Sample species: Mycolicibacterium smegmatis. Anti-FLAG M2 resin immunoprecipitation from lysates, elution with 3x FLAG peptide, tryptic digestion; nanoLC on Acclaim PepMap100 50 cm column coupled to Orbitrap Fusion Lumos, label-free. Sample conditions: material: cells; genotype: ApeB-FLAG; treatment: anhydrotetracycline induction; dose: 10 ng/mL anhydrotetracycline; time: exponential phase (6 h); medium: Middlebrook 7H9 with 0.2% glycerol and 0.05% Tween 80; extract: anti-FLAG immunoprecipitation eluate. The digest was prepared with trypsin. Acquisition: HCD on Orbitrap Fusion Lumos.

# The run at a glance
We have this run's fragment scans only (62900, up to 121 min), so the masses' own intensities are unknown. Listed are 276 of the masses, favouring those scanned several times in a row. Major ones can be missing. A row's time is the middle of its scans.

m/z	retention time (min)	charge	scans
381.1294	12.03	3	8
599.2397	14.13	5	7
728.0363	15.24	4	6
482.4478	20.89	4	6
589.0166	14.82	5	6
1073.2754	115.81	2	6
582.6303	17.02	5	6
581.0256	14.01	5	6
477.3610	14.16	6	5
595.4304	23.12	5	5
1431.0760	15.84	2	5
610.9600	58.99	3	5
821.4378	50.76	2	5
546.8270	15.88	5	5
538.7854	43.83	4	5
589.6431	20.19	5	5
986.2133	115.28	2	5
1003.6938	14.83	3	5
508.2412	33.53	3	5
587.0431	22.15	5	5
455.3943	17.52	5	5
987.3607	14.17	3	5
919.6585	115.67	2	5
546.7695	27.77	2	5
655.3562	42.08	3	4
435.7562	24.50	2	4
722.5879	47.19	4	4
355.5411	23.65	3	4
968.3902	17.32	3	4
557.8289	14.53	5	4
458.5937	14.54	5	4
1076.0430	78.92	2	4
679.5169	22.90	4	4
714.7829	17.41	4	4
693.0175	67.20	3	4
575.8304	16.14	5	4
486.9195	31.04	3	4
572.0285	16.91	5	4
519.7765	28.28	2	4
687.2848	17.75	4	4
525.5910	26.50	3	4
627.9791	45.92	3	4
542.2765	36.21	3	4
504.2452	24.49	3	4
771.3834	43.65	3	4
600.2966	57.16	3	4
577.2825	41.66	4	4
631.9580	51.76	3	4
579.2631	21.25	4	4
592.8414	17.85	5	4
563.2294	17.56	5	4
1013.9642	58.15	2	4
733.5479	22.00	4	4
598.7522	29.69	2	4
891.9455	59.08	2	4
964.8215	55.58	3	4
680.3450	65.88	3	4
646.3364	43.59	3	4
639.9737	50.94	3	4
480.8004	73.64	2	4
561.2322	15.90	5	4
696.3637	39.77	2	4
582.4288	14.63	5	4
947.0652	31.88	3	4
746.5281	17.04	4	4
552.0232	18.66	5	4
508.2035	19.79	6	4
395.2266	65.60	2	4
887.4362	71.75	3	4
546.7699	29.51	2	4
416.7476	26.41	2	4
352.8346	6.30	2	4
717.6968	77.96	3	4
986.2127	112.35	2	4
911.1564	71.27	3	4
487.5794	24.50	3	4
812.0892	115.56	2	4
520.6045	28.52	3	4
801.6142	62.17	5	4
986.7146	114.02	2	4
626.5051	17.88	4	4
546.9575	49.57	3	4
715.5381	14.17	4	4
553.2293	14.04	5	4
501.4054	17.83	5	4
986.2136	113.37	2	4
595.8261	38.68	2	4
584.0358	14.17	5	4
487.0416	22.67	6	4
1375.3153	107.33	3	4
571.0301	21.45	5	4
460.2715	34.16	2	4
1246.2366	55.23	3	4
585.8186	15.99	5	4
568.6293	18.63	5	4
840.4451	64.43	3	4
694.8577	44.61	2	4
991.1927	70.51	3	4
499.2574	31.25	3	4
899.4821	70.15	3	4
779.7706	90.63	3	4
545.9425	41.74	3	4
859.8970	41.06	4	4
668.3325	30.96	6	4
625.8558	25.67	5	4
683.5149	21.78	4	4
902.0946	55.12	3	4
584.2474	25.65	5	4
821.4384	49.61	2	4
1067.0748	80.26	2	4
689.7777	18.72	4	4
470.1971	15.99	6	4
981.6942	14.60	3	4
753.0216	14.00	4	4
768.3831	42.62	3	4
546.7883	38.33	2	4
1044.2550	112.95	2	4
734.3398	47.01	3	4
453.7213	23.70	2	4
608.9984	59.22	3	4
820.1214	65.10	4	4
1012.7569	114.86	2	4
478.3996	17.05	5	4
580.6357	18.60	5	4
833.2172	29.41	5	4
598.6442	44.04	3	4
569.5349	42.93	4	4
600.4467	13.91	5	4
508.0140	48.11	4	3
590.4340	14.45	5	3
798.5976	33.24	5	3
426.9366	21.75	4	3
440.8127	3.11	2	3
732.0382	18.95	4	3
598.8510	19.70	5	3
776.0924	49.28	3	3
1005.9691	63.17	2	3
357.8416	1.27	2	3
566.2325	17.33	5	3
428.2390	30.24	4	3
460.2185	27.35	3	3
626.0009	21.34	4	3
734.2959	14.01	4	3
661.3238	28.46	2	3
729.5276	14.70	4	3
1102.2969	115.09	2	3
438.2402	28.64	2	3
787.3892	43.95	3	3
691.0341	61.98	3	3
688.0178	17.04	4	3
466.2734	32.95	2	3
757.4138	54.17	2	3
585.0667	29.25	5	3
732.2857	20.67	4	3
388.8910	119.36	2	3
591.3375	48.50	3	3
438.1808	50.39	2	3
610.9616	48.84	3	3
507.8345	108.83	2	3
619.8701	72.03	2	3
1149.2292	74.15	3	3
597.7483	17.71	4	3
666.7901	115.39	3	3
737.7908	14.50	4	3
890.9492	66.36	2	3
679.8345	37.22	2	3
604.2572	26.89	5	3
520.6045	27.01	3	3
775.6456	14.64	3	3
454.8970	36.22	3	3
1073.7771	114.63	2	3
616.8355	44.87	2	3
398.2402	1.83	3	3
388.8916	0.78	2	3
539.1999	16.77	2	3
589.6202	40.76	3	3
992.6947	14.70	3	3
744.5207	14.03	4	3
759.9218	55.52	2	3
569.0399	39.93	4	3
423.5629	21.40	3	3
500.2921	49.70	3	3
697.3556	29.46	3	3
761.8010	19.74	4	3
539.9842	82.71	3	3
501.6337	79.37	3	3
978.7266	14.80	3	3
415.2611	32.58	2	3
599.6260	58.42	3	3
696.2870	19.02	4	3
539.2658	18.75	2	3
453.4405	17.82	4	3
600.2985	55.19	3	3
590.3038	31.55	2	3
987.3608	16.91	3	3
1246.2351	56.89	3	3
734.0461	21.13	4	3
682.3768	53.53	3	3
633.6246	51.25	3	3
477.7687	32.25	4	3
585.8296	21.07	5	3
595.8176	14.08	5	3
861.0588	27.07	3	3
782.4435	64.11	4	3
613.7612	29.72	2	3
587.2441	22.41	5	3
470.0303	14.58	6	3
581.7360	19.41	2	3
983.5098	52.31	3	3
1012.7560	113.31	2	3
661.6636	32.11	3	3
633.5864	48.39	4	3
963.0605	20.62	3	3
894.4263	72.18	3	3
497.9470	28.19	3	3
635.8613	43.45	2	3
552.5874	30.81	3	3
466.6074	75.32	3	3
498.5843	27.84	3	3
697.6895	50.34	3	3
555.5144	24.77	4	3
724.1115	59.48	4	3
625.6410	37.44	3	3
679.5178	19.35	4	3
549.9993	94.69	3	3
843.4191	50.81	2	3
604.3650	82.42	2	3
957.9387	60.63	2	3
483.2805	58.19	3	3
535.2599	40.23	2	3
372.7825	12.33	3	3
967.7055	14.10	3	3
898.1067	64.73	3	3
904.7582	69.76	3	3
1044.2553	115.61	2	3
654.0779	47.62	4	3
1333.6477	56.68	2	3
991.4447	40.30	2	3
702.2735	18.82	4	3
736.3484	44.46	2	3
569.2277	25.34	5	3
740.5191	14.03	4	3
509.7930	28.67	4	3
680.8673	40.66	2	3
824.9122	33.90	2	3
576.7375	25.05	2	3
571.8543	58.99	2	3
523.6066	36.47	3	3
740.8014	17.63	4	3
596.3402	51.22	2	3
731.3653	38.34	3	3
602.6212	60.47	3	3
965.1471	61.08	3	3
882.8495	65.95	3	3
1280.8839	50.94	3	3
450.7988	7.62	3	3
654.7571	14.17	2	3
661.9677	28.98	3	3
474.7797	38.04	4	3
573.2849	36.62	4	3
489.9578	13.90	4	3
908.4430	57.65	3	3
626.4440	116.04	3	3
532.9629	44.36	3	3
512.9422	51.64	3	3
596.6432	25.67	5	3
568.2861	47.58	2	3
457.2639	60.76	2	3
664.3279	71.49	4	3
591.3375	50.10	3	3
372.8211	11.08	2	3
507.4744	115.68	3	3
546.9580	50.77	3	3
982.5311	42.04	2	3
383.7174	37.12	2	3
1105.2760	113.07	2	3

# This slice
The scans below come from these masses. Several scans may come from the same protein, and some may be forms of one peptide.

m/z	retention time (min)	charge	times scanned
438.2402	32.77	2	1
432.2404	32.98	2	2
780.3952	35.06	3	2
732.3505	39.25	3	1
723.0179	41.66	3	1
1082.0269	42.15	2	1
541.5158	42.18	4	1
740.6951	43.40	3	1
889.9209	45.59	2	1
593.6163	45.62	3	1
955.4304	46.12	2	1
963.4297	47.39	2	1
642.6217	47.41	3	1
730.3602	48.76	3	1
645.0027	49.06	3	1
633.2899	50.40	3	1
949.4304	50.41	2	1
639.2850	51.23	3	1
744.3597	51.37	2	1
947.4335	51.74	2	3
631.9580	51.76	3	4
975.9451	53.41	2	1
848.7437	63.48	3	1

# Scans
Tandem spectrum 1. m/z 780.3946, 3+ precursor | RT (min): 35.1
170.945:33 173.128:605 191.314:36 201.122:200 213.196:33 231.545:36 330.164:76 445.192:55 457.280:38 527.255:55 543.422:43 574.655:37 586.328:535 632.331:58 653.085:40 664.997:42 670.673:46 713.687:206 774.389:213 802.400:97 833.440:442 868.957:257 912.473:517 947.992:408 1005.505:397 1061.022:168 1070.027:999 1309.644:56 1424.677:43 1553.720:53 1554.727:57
Proposed peptides:
1) TVEDASAPFRIVGGHTDSPNLR, 90%
Protein: Probable M18 family aminopeptidase 2 (apeB, I7FLC6)
Fragment matches:
586.328 → y5+
802.400 → y7+
527.255 → y10++
833.440 → y15++
868.957 → y16++
912.473 → y17++
947.992 → y18++
1005.505 → y19++
670.673 → y19+++
1070.027 → y20++
713.687 → y20+++
201.122 → b2+
330.164 → b3+
445.192 → b4+
1061.022 → y20-H2O++
173.128 → a2+
774.389 → precursor-H2O+++

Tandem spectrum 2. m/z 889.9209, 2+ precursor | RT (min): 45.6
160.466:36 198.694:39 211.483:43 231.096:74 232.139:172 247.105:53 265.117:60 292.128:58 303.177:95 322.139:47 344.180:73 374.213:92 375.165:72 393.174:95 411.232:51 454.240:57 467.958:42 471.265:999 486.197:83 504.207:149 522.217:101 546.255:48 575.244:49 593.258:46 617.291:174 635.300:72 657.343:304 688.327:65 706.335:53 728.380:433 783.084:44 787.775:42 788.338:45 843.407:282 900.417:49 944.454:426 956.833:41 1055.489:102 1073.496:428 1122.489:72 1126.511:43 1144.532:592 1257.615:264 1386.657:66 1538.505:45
Proposed peptides:
1) AGYTELAETDAWPAAGR, 99%
Protein: Probable M18 family aminopeptidase 2 (apeB, I7FLC6)
Fragment matches:
232.139 → y2+
303.177 → y3+
374.213 → y4+
471.265 → y5+
657.343 → y6+
728.380 → y7+
843.407 → y8+
944.454 → y9+
1073.496 → y10+
1144.532 → y11+
1257.615 → y12+
1386.657 → y13+
292.128 → b3+
393.174 → b4+
522.217 → b5+
635.300 → b6+
706.335 → b7+
1122.489 → b11+
454.240 → y5-NH3+
1055.489 → y10-H2O+
375.165 → b4-H2O+
504.207 → b5-H2O+
617.291 → b6-H2O+
688.327 → b7-H2O+
231.096 → int(TE)
247.105 → int(YT-H2O)
265.117 → int(YT)
322.139 → int(GYT)
344.180 → int(TEL)

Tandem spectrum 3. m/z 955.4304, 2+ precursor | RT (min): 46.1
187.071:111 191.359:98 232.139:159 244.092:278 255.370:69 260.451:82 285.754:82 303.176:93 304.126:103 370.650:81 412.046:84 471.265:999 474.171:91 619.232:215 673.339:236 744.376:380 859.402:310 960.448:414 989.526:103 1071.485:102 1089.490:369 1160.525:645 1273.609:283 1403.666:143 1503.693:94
Against scan 2, the neutral mass is about 131.02 Da heavier. Shared peaks include that scan's y2+, y3+ and y5+. Moved by the same mass: that scan's y7+ to 859.402 (y8+ here).
Proposed peptides:
1) DAGYTELAETDAW(+15.99)PAAGR, 90%
Protein: Probable M18 family aminopeptidase 2 (apeB, I7FLC6)
Fragment matches:
232.139 → y2+
303.176 → y3+
471.265 → y5+
673.339 → y6+
744.376 → y7+
859.402 → y8+
960.448 → y9+
1089.490 → y10+
1160.525 → y11+
1273.609 → y12+
1503.693 → y14+
187.071 → b2+
244.092 → b3+
1071.485 → y10-H2O+
619.232 → b6-H2O+

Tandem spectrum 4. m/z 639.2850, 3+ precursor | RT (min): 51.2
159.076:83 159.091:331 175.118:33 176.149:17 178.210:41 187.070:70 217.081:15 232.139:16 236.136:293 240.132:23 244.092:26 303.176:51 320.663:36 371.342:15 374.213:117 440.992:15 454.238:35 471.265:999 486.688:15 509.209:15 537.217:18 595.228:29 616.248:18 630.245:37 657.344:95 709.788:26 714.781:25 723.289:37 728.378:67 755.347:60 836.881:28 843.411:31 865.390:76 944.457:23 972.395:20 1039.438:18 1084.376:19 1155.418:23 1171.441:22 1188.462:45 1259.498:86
Against scan 3, the neutral mass is about 5.99 Da heavier. Shared peaks include that scan's b2+, b3+, y2+, y3+ and y5+.
Proposed peptides:
1) DAGYTELAETDAWPAAGR and a sodium ion in place of a proton (+21.982 Da), position not fixed by the fragments, 90%
Protein: Probable M18 family aminopeptidase 2 (apeB, I7FLC6)
Fragment matches:
175.118 → y1+
232.139 → y2+
303.176 → y3+
374.213 → y4+
471.265 → y5+
236.136 → y5++
657.344 → y6+
728.378 → y7+
843.411 → y8+
944.457 → y9+
755.347 → y14++
836.881 → y15++
865.390 → y16++
187.070 → b2+
244.092 → b3+
972.395 → b9+
1188.462 → b11+
1259.498 → b12+
454.238 → y5-NH3+
320.663 → y6-NH3++
159.076 → a2+
217.081 → int(TD)
240.132 → int(PAA)
159.091 → Imm-W

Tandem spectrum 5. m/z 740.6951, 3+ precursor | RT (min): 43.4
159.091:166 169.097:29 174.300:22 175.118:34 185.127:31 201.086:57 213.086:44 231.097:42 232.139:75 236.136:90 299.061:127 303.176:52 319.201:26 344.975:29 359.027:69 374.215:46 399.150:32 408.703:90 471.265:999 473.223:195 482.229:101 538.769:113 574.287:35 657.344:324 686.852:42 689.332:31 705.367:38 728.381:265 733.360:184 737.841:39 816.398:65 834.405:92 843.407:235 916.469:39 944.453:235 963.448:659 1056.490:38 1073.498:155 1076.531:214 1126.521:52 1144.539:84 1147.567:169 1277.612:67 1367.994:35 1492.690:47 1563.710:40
Relative to scan 2, this peptide measures about 441.24 Da heavier. Recurring here: that scan's y4+, y5+, y6+, y7+, y8+, y9+, y10+ and y11+. Shifted by that mass: that scan's b3+ to 733.360 (b6+ here), b4+ to 834.405 (b7+ here), b5+ to 963.448 (b8+ here), b6+ to 1076.531 (b9+ here), b7+ to 1147.567 (b10+ here).
Proposed peptides:
1) (+57.02)-LRDAGYTELAETDAWPAAGR, 65%
Protein: Probable M18 family aminopeptidase 2 (apeB, I7FLC6), if the peptide is right
Fragment matches:
175.118 → y1+
232.139 → y2+
303.176 → y3+
374.215 → y4+
471.265 → y5+
236.136 → y5++
657.344 → y6+
728.381 → y7+
843.407 → y8+
944.453 → y9+
1073.498 → y10+
1144.539 → y11+
733.360 → b6+
834.405 → b7+
963.448 → b8+
482.229 → b8++
1076.531 → b9+
538.769 → b9++
1147.567 → b10+
574.287 → b10++
689.332 → b12++
1492.690 → b13+
1563.710 → b14+
1126.521 → y11-H2O+
816.398 → b7-H2O+
408.703 → b7-H2O++
473.223 → b8-H2O++
737.841 → b13-H2O++
705.367 → a6+
169.097 → int(PA)
185.127 → int(LA)
201.086 → int(AE)
213.086 → int(TE-H2O)
231.097 → int(TE)
159.091 → Imm-W

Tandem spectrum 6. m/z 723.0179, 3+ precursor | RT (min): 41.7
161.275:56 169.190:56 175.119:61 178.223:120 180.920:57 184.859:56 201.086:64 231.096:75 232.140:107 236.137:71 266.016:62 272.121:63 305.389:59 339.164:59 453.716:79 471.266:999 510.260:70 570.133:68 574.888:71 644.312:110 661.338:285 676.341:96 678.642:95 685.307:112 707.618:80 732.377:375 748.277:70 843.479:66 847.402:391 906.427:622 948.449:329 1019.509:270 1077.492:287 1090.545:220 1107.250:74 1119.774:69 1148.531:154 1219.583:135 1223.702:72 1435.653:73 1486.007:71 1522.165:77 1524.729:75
Compared with scan 4, the neutral mass is about 251.20 Da heavier. The peaks in common include scan 4's y1+, y2+, y5+ and y5++.
Proposed peptides:
1) LRDAGYTELAETDAW(+3.99)PAAGR, 90%
Protein: Probable M18 family aminopeptidase 2 (apeB, I7FLC6)
Fragment matches:
175.119 → y1+
232.140 → y2+
471.266 → y5+
236.137 → y5++
661.338 → y6+
732.377 → y7+
847.402 → y8+
948.449 → y9+
1077.492 → y10+
1148.531 → y11+
676.341 → b6+
906.427 → b8+
453.716 → b8++
1019.509 → b9+
510.260 → b9++
1090.545 → b10+
1219.583 → b11+
1435.653 → b13+
644.312 → y6-NH3+
201.086 → int(AE)
231.096 → int(TE)

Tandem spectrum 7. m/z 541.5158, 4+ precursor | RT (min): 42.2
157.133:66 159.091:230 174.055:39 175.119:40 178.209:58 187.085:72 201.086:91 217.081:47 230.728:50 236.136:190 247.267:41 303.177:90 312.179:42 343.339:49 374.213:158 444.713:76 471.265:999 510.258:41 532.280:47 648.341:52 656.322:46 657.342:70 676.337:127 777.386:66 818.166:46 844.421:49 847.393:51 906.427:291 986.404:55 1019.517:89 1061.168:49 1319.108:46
Compared with scan 6, this peptide measures about 4.00 Da lighter. Shared peaks include that scan's b6+, b8+, b9+, b9++, y1+, y5+ and y5++. Shifted by that mass: that scan's y6+ to 657.342.
Proposed peptides:
1) LRDAGYTELAETDAWPAAGR, 90%
Protein: Probable M18 family aminopeptidase 2 (apeB, I7FLC6)
Fragment matches:
175.119 → y1+
303.177 → y3+
374.213 → y4+
471.265 → y5+
236.136 → y5++
657.342 → y6+
676.337 → b6+
777.386 → b7+
906.427 → b8+
1019.517 → b9+
510.258 → b9++
444.713 → b8-H2O++
648.341 → a6+
201.086 → int(AE)
217.081 → int(TD)
159.091 → Imm-W

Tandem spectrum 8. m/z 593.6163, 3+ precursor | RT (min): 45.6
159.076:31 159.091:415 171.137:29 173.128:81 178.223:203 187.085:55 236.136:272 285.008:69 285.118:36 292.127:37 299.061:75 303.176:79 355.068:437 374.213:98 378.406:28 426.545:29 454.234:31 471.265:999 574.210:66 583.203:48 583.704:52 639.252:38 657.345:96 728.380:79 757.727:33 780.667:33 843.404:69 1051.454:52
The same neutral mass as scan 2, in a different charge state and at about the same time. Shared peaks include that scan's b3+, y3+, y4+, y5+, y6+, y7+ and y8+.
Proposed peptides:
1) AGYTELAETDAWPAAGR, 90%
Protein: Probable M18 family aminopeptidase 2 (apeB, I7FLC6)
Fragment matches:
303.176 → y3+
374.213 → y4+
471.265 → y5+
236.136 → y5++
657.345 → y6+
728.380 → y7+
843.404 → y8+
292.127 → b3+
1051.454 → b10+
454.234 → y5-NH3+
159.091 → Imm-W

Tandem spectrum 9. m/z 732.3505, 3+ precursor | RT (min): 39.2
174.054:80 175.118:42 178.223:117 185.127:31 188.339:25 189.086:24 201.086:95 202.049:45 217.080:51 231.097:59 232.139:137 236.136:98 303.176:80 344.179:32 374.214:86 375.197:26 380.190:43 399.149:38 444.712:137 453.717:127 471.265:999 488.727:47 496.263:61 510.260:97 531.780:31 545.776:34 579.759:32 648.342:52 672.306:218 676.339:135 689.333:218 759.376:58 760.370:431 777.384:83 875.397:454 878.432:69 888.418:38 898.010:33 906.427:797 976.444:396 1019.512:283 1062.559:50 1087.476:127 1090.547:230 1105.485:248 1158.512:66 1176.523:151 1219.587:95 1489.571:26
Compared with scan 7, this peptide measures about 32.00 Da heavier. Shared peaks include that scan's b8+, b9+, b9++, y1+, y3+, y4+, y5+ and y5++. Moved by the same mass: that scan's y6+ to 689.333.
Proposed peptides:
1) LRDAGYTELAETDAW(+31.99)PAAGR, 90%
Protein: Probable M18 family aminopeptidase 2 (apeB, I7FLC6)
Fragment matches:
175.118 → y1+
232.139 → y2+
303.176 → y3+
374.214 → y4+
471.265 → y5+
236.136 → y5++
689.333 → y6+
760.370 → y7+
875.397 → y8+
976.444 → y9+
488.727 → y9++
1105.485 → y10+
1176.523 → y11+
676.339 → b6+
777.384 → b7+
906.427 → b8+
453.717 → b8++
1019.512 → b9+
510.260 → b9++
1090.547 → b10+
545.776 → b10++
1219.587 → b11+
672.306 → y6-NH3+
1087.476 → y10-H2O+
1158.512 → y11-H2O+
579.759 → y11-H2O++
759.376 → b7-H2O+
380.190 → b7-H2O++
888.418 → b8-H2O+
444.712 → b8-H2O++
648.342 → a6+
878.432 → a8+
1062.559 → a10+
185.127 → int(LA)
189.086 → int(TD-CO)
201.086 → int(AE)
217.080 → int(TD)
231.097 → int(TE)
344.179 → int(TEL)

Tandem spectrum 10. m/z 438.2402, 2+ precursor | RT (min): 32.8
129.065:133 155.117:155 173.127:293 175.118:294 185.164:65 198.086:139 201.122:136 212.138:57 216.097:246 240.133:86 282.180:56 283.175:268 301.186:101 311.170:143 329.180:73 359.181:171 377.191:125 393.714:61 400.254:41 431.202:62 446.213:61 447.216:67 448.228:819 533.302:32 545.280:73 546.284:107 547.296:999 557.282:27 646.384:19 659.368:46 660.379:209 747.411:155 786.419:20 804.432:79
Proposed peptides:
1) AGSLVAW(+15.99)R, 90%
Protein: Probable M18 family aminopeptidase 2 (apeB, I7FLC6)
Fragment matches:
175.118 → y1+
377.191 → y2+
448.228 → y3+
547.296 → y4+
660.379 → y5+
747.411 → y6+
804.432 → y7+
129.065 → b2+
216.097 → b3+
329.180 → b4+
359.181 → y2-H2O+
431.202 → y3-NH3+
786.419 → y7-H2O+
393.714 → y7-H2O++
198.086 → b3-H2O+
311.170 → b4-H2O+
301.186 → a4+
173.127 → int(SL-CO)
201.122 → int(SL)

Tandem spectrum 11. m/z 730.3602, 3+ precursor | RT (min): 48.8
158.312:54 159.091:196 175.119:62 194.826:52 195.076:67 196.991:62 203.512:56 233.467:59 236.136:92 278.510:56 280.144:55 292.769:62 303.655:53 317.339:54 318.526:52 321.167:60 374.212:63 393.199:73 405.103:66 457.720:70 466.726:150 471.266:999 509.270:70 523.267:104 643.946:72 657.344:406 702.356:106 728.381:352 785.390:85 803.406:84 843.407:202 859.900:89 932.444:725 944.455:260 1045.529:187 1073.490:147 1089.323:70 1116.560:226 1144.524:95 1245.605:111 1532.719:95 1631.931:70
Relative to scan 7, this peptide measures about 26.02 Da heavier. Shared peaks include that scan's y1+, y4+, y5+, y5++ and y6+. Shifted by that mass, divided by the ion's charge: that scan's b6+ to 702.356, b7+ to 803.406, b8+ to 932.444, b9+ to 1045.529, b9++ to 523.267.
Proposed peptides:
1) (+26.02)-LRDAGYTELAETDAWPAAGR, 60%
Protein: Probable M18 family aminopeptidase 2 (apeB, I7FLC6), if the peptide is right
Fragment matches:
175.119 → y1+
374.212 → y4+
471.266 → y5+
236.136 → y5++
657.344 → y6+
728.381 → y7+
843.407 → y8+
944.455 → y9+
1073.490 → y10+
1144.524 → y11+
702.356 → b6+
803.406 → b7+
932.444 → b8+
466.726 → b8++
1045.529 → b9+
523.267 → b9++
1116.560 → b10+
1245.605 → b11+
1532.719 → b14+
859.900 → b15++
785.390 → b7-H2O+
393.199 → b7-H2O++
457.720 → b8-H2O++
159.091 → Imm-W

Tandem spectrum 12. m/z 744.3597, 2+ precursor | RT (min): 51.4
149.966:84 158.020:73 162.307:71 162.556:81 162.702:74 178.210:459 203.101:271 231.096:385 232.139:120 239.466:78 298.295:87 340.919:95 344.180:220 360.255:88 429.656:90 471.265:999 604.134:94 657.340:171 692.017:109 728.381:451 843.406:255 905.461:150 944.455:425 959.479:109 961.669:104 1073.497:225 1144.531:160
Relative to scan 8, this peptide measures about 291.12 Da lighter. Shared peaks include that scan's y5+, y6+, y7+ and y8+.
Proposed peptides:
1) TELAETDAWPAAGR, 99%
Protein: Probable M18 family aminopeptidase 2 (apeB, I7FLC6)
Fragment matches:
232.139 → y2+
471.265 → y5+
657.340 → y6+
728.381 → y7+
843.406 → y8+
944.455 → y9+
1073.497 → y10+
1144.531 → y11+
231.096 → b2+
344.180 → b3+
203.101 → a2+

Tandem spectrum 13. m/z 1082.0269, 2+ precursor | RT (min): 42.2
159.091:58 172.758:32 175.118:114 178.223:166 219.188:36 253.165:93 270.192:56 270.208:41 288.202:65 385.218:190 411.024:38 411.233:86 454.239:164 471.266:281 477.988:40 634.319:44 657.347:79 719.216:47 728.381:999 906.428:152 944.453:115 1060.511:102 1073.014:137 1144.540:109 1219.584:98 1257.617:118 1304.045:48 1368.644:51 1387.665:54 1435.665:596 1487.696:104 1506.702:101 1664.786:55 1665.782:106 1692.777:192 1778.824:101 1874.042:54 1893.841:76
The same neutral mass as scan 7, in a different charge state and at about the same time. The peaks in common include that scan's b8+, y1+, y5+ and y6+.
Proposed peptides:
1) LRDAGYTELAETDAWPAAGR, 99%
Protein: Probable M18 family aminopeptidase 2 (apeB, I7FLC6)
Fragment matches:
175.118 → y1+
471.266 → y5+
657.347 → y6+
728.381 → y7+
944.453 → y9+
1144.540 → y11+
1257.617 → y12+
1487.696 → y14+
1778.824 → y17+
1893.841 → y18+
270.192 → b2+
385.218 → b3+
906.428 → b8+
1219.584 → b11+
1435.665 → b13+
1506.702 → b14+
1692.777 → b15+
454.239 → y5-NH3+
1368.644 → y13-H2O+
253.165 → b2-NH3+
1664.786 → a15+
1073.014 → precursor-H2O++
159.091 → Imm-W
1665.782 → a15+ isotope

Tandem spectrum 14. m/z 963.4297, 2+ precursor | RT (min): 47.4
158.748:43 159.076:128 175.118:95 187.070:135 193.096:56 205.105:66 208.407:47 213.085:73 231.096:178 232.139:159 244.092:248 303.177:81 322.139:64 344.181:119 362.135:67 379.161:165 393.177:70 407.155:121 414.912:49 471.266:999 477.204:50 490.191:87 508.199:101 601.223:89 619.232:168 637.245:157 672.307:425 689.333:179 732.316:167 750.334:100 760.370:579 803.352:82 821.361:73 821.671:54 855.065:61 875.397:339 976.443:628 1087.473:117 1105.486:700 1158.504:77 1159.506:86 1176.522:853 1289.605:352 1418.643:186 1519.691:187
Against scan 9, the neutral mass is about 269.18 Da lighter. The peaks in common include scan 9's y3+, y5+, y6+, y7+, y8+, y9+, y10+ and y11+. Shifted by that mass: scan 9's b6+ to 407.155 (b4+ here), b7+ to 508.199 (b5+ here), b8+ to 637.245 (b6+ here), b9+ to 750.334 (b7+ here), b10+ to 821.361 (b8+ here).
Proposed peptides:
1) DAGYTELAETDAW(+31.99)PAAGR, 90%
Protein: Probable M18 family aminopeptidase 2 (apeB, I7FLC6)
Fragment matches:
175.118 → y1+
232.139 → y2+
303.177 → y3+
471.266 → y5+
689.333 → y6+
760.370 → y7+
875.397 → y8+
976.443 → y9+
1105.486 → y10+
1176.522 → y11+
1289.605 → y12+
1418.643 → y13+
1519.691 → y14+
187.070 → b2+
244.092 → b3+
407.155 → b4+
508.199 → b5+
637.245 → b6+
750.334 → b7+
821.361 → b8+
672.307 → y6-NH3+
1087.473 → y10-H2O+
1158.504 → y11-H2O+
1159.506 → y11-NH3+
490.191 → b5-H2O+
619.232 → b6-H2O+
732.316 → b7-H2O+
803.352 → b8-H2O+
159.076 → a2+
379.161 → a4+
213.085 → int(TE-H2O)
231.096 → int(TE)
322.139 → int(GYT)
344.181 → int(TEL)
393.177 → int(AGYT)

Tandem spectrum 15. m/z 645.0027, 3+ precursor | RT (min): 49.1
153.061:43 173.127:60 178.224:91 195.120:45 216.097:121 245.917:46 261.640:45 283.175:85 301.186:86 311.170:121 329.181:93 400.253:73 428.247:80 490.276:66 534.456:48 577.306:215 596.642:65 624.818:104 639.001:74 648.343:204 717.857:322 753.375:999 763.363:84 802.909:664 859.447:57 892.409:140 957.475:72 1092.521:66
Proposed peptides:
1) AGSLVAWRTVEDASAPFR, 99%
Protein: Probable M18 family aminopeptidase 2 (apeB, I7FLC6)
Fragment matches:
490.276 → y4+
577.306 → y5+
648.343 → y6+
763.363 → y7+
892.409 → y8+
1092.521 → y10+
624.818 → y11++
717.857 → y12++
753.375 → y13++
802.909 → y14++
859.447 → y15++
216.097 → b3+
329.181 → b4+
428.247 → b5+
311.170 → b4-H2O+
301.186 → a4+
400.253 → a5+
639.001 → precursor-H2O+++

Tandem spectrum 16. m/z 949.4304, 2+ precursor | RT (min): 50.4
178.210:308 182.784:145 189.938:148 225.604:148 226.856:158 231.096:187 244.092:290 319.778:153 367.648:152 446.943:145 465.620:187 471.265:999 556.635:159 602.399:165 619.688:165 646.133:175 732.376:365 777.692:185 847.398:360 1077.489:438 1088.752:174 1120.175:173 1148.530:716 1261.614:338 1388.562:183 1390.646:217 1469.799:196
Proposed peptides:
1) DAGYTELAETDAW(+3.99)PAAGR, 40%
Protein: Probable M18 family aminopeptidase 2 (apeB, I7FLC6), if the peptide is right
Fragment matches:
471.265 → y5+
732.376 → y7+
847.398 → y8+
1077.489 → y10+
1148.530 → y11+
1261.614 → y12+
1390.646 → y13+
244.092 → b3+
231.096 → int(TE)

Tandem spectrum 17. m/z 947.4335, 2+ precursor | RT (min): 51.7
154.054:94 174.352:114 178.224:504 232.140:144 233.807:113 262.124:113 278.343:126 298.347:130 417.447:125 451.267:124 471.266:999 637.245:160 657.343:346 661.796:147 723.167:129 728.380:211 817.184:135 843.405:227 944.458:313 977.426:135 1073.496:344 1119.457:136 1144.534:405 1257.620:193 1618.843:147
Compared with scan 3, the neutral mass is about 15.99 Da lighter. Recurring here: that scan's y2+ and y5+. Moved by the same mass: that scan's y6+ to 657.343, y7+ to 728.380, y8+ to 843.405, y9+ to 944.458, y10+ to 1073.496.
Proposed peptides:
1) DAGYTELAETDAWPAAGR, 99%
Protein: Probable M18 family aminopeptidase 2 (apeB, I7FLC6)
Fragment matches:
232.140 → y2+
471.266 → y5+
657.343 → y6+
728.380 → y7+
843.405 → y8+
944.458 → y9+
1073.496 → y10+
1144.534 → y11+
1257.620 → y12+
637.245 → b6+

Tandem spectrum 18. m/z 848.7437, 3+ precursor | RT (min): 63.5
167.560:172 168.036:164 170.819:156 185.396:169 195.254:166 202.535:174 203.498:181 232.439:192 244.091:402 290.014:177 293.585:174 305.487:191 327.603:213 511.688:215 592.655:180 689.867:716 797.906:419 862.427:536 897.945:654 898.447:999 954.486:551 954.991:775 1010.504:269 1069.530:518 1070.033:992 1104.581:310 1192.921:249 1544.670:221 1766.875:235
Proposed peptides:
1) DAGYTELAETDAWPAAGRFFTVR, 90%
Protein: Probable M18 family aminopeptidase 2 (apeB, I7FLC6)
Fragment matches:
689.867 → y12++
797.906 → y14++
862.427 → y15++
897.945 → y16++
954.486 → y17++
1069.530 → y19++
244.091 → b3+
1104.581 → y10-NH3+
898.447 → y16++ isotope
954.991 → y17++ isotope
1070.033 → y19++ isotope

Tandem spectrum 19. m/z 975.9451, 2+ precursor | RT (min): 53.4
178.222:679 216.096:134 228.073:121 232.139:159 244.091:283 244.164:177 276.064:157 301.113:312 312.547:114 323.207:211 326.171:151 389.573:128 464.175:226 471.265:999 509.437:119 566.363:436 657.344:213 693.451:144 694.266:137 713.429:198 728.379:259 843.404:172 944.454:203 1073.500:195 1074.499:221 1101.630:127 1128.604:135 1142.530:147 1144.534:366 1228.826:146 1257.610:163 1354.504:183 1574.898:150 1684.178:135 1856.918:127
Compared with scan 17, the neutral mass is about 57.02 Da heavier. Recurring here: scan 17's y5+, y6+, y7+, y8+, y9+, y10+, y11+ and y12+. Shifted by that mass: scan 17's b6+ to 694.266.
Proposed peptides:
1) (+57.02)-DAGYTELAETDAWPAAGR, 70%
Protein: Probable M18 family aminopeptidase 2 (apeB, I7FLC6), if the peptide is right
Fragment matches:
232.139 → y2+
471.265 → y5+
657.344 → y6+
728.379 → y7+
843.404 → y8+
944.454 → y9+
1073.500 → y10+
1144.534 → y11+
1257.610 → y12+
244.091 → b2+
301.113 → b3+
464.175 → b4+
694.266 → b6+
216.096 → a2+
1074.499 → y10+ isotope

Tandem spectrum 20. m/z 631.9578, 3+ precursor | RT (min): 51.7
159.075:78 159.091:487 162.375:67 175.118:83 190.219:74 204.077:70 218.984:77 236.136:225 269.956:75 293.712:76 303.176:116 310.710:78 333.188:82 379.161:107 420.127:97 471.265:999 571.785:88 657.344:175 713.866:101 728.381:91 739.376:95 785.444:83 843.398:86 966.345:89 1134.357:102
Same neutral mass as scan 17, in a different charge state and at about the same time. The peaks in common include scan 17's y5+, y6+ and y7+.
Proposed peptides:
1) DAGYTELAETDAWPAAGR, 90%
Protein: Probable M18 family aminopeptidase 2 (apeB, I7FLC6)
Fragment matches:
175.118 → y1+
303.176 → y3+
471.265 → y5+
236.136 → y5++
657.344 → y6+
728.381 → y7+
159.075 → a2+
159.091 → Imm-W

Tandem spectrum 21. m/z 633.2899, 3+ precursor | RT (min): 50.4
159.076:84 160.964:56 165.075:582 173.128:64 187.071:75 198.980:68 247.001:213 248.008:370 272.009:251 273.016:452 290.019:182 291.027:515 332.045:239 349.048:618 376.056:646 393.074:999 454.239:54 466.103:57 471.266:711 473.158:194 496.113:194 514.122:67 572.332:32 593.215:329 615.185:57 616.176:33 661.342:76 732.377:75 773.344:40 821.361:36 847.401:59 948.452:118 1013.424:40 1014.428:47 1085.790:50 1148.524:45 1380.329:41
Proposed peptides:
1) DAGYTELAETDAW(+3.99)PAAGR, 40%
Protein: Probable M18 family aminopeptidase 2 (apeB, I7FLC6), if the peptide is right
Fragment matches:
471.266 → y5+
661.342 → y6+
732.377 → y7+
847.401 → y8+
948.452 → y9+
1148.524 → y11+
187.071 → b2+
821.361 → b8+
454.239 → y5-NH3+
159.076 → a2+

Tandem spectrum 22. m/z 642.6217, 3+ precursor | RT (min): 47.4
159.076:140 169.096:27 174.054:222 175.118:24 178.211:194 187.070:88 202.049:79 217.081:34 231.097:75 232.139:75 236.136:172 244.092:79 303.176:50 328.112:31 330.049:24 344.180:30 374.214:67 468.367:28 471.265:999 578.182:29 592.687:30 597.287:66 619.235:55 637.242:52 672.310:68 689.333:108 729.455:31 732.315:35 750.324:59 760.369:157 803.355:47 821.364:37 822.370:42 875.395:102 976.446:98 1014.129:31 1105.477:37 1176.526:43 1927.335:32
The same neutral mass as scan 14, in a different charge state and at about the same time. Recurring here: that scan's y3+, y5+, y6+, y7+, y8+, y9+, y10+ and y11+.
Proposed peptides:
1) DAGYTELAETDAW(+31.99)PAAGR, 90%
Protein: Probable M18 family aminopeptidase 2 (apeB, I7FLC6)
Fragment matches:
175.118 → y1+
232.139 → y2+
303.176 → y3+
374.214 → y4+
471.265 → y5+
236.136 → y5++
689.333 → y6+
760.369 → y7+
875.395 → y8+
976.446 → y9+
1105.477 → y10+
1176.526 → y11+
187.070 → b2+
244.092 → b3+
637.242 → b6+
750.324 → b7+
821.364 → b8+
672.310 → y6-NH3+
619.235 → b6-H2O+
732.315 → b7-H2O+
803.355 → b8-H2O+
159.076 → a2+
169.096 → int(PA)
217.081 → int(TD)
231.097 → int(TE)
344.180 → int(TEL)

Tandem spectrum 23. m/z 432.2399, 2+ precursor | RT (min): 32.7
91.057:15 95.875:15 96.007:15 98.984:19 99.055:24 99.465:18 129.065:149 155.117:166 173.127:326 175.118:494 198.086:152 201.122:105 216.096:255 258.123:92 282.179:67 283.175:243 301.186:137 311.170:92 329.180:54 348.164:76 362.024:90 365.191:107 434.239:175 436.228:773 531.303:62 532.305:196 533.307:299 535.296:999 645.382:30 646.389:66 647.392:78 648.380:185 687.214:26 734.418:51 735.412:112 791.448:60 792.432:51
Relative to scan 10, this peptide measures about 12.00 Da lighter. Recurring here: scan 10's b2+, b3+, b4+ and y1+. Shifted by that mass: that scan's y2+ to 365.191, y3+ to 436.228, y4+ to 535.296, y5+ to 648.380, y6+ to 735.412.
Proposed peptides:
1) AGSLVAW(+3.99)R, 90%
Protein: Probable M18 family aminopeptidase 2 (apeB, I7FLC6)
Fragment matches:
175.118 → y1+
365.191 → y2+
436.228 → y3+
535.296 → y4+
648.380 → y5+
735.412 → y6+
792.432 → y7+
129.065 → b2+
216.096 → b3+
329.180 → b4+
348.164 → y2-NH3+
198.086 → b3-H2O+
311.170 → b4-H2O+
301.186 → a4+
173.127 → int(SL-CO)
201.122 → int(SL)

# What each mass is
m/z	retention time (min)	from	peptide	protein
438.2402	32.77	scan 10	AGSLVAW(+15.99)R	apeB
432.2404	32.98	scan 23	AGSLVAW(+3.99)R	apeB
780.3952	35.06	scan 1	TVEDASAPFRIVGGHTDSPNLR	apeB
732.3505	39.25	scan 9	LRDAGYTELAETDAW(+31.99)PAAGR	apeB
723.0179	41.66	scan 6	LRDAGYTELAETDAW(+3.99)PAAGR	apeB
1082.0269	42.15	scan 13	LRDAGYTELAETDAWPAAGR	apeB
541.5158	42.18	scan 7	LRDAGYTELAETDAWPAAGR	apeB
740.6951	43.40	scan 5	(+57.02)-LRDAGYTELAETDAWPAAGR (uncertain)	apeB, if the peptide is right
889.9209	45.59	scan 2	AGYTELAETDAWPAAGR	apeB
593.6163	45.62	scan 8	AGYTELAETDAWPAAGR	apeB
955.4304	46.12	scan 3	DAGYTELAETDAW(+15.99)PAAGR	apeB
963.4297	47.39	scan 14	DAGYTELAETDAW(+31.99)PAAGR	apeB
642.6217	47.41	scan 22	DAGYTELAETDAW(+31.99)PAAGR	apeB
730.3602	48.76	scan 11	(+26.02)-LRDAGYTELAETDAWPAAGR (uncertain)	apeB, if the peptide is right
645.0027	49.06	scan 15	AGSLVAWRTVEDASAPFR	apeB
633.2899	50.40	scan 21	DAGYTELAETDAW(+3.99)PAAGR (only a guess)	apeB, if the peptide is right
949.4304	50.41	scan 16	DAGYTELAETDAW(+3.99)PAAGR (only a guess)	apeB, if the peptide is right
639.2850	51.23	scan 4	DAGYTELAETDAWPAAGR, carrying a sodium ion in place of a proton (+21.982 Da) at an undetermined site	apeB
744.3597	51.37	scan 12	TELAETDAWPAAGR	apeB
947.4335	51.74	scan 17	DAGYTELAETDAWPAAGR	apeB
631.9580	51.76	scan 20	DAGYTELAETDAWPAAGR	apeB
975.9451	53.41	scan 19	(+57.02)-DAGYTELAETDAWPAAGR (uncertain)	apeB, if the peptide is right
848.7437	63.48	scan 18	DAGYTELAETDAWPAAGRFFTVR	apeB

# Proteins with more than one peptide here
- Scans 1, 2, 3, 4, 6, 7, 8, 9, 10, 12, 13, 14, 15, 17, 18, 20, 22 and 23: 8 peptides of Probable M18 family aminopeptidase 2 (apeB, I7FLC6). These scans cover residues 29-83 of its 421 residues. Scans 5, 11, 16, 19 and 21 may belong here too.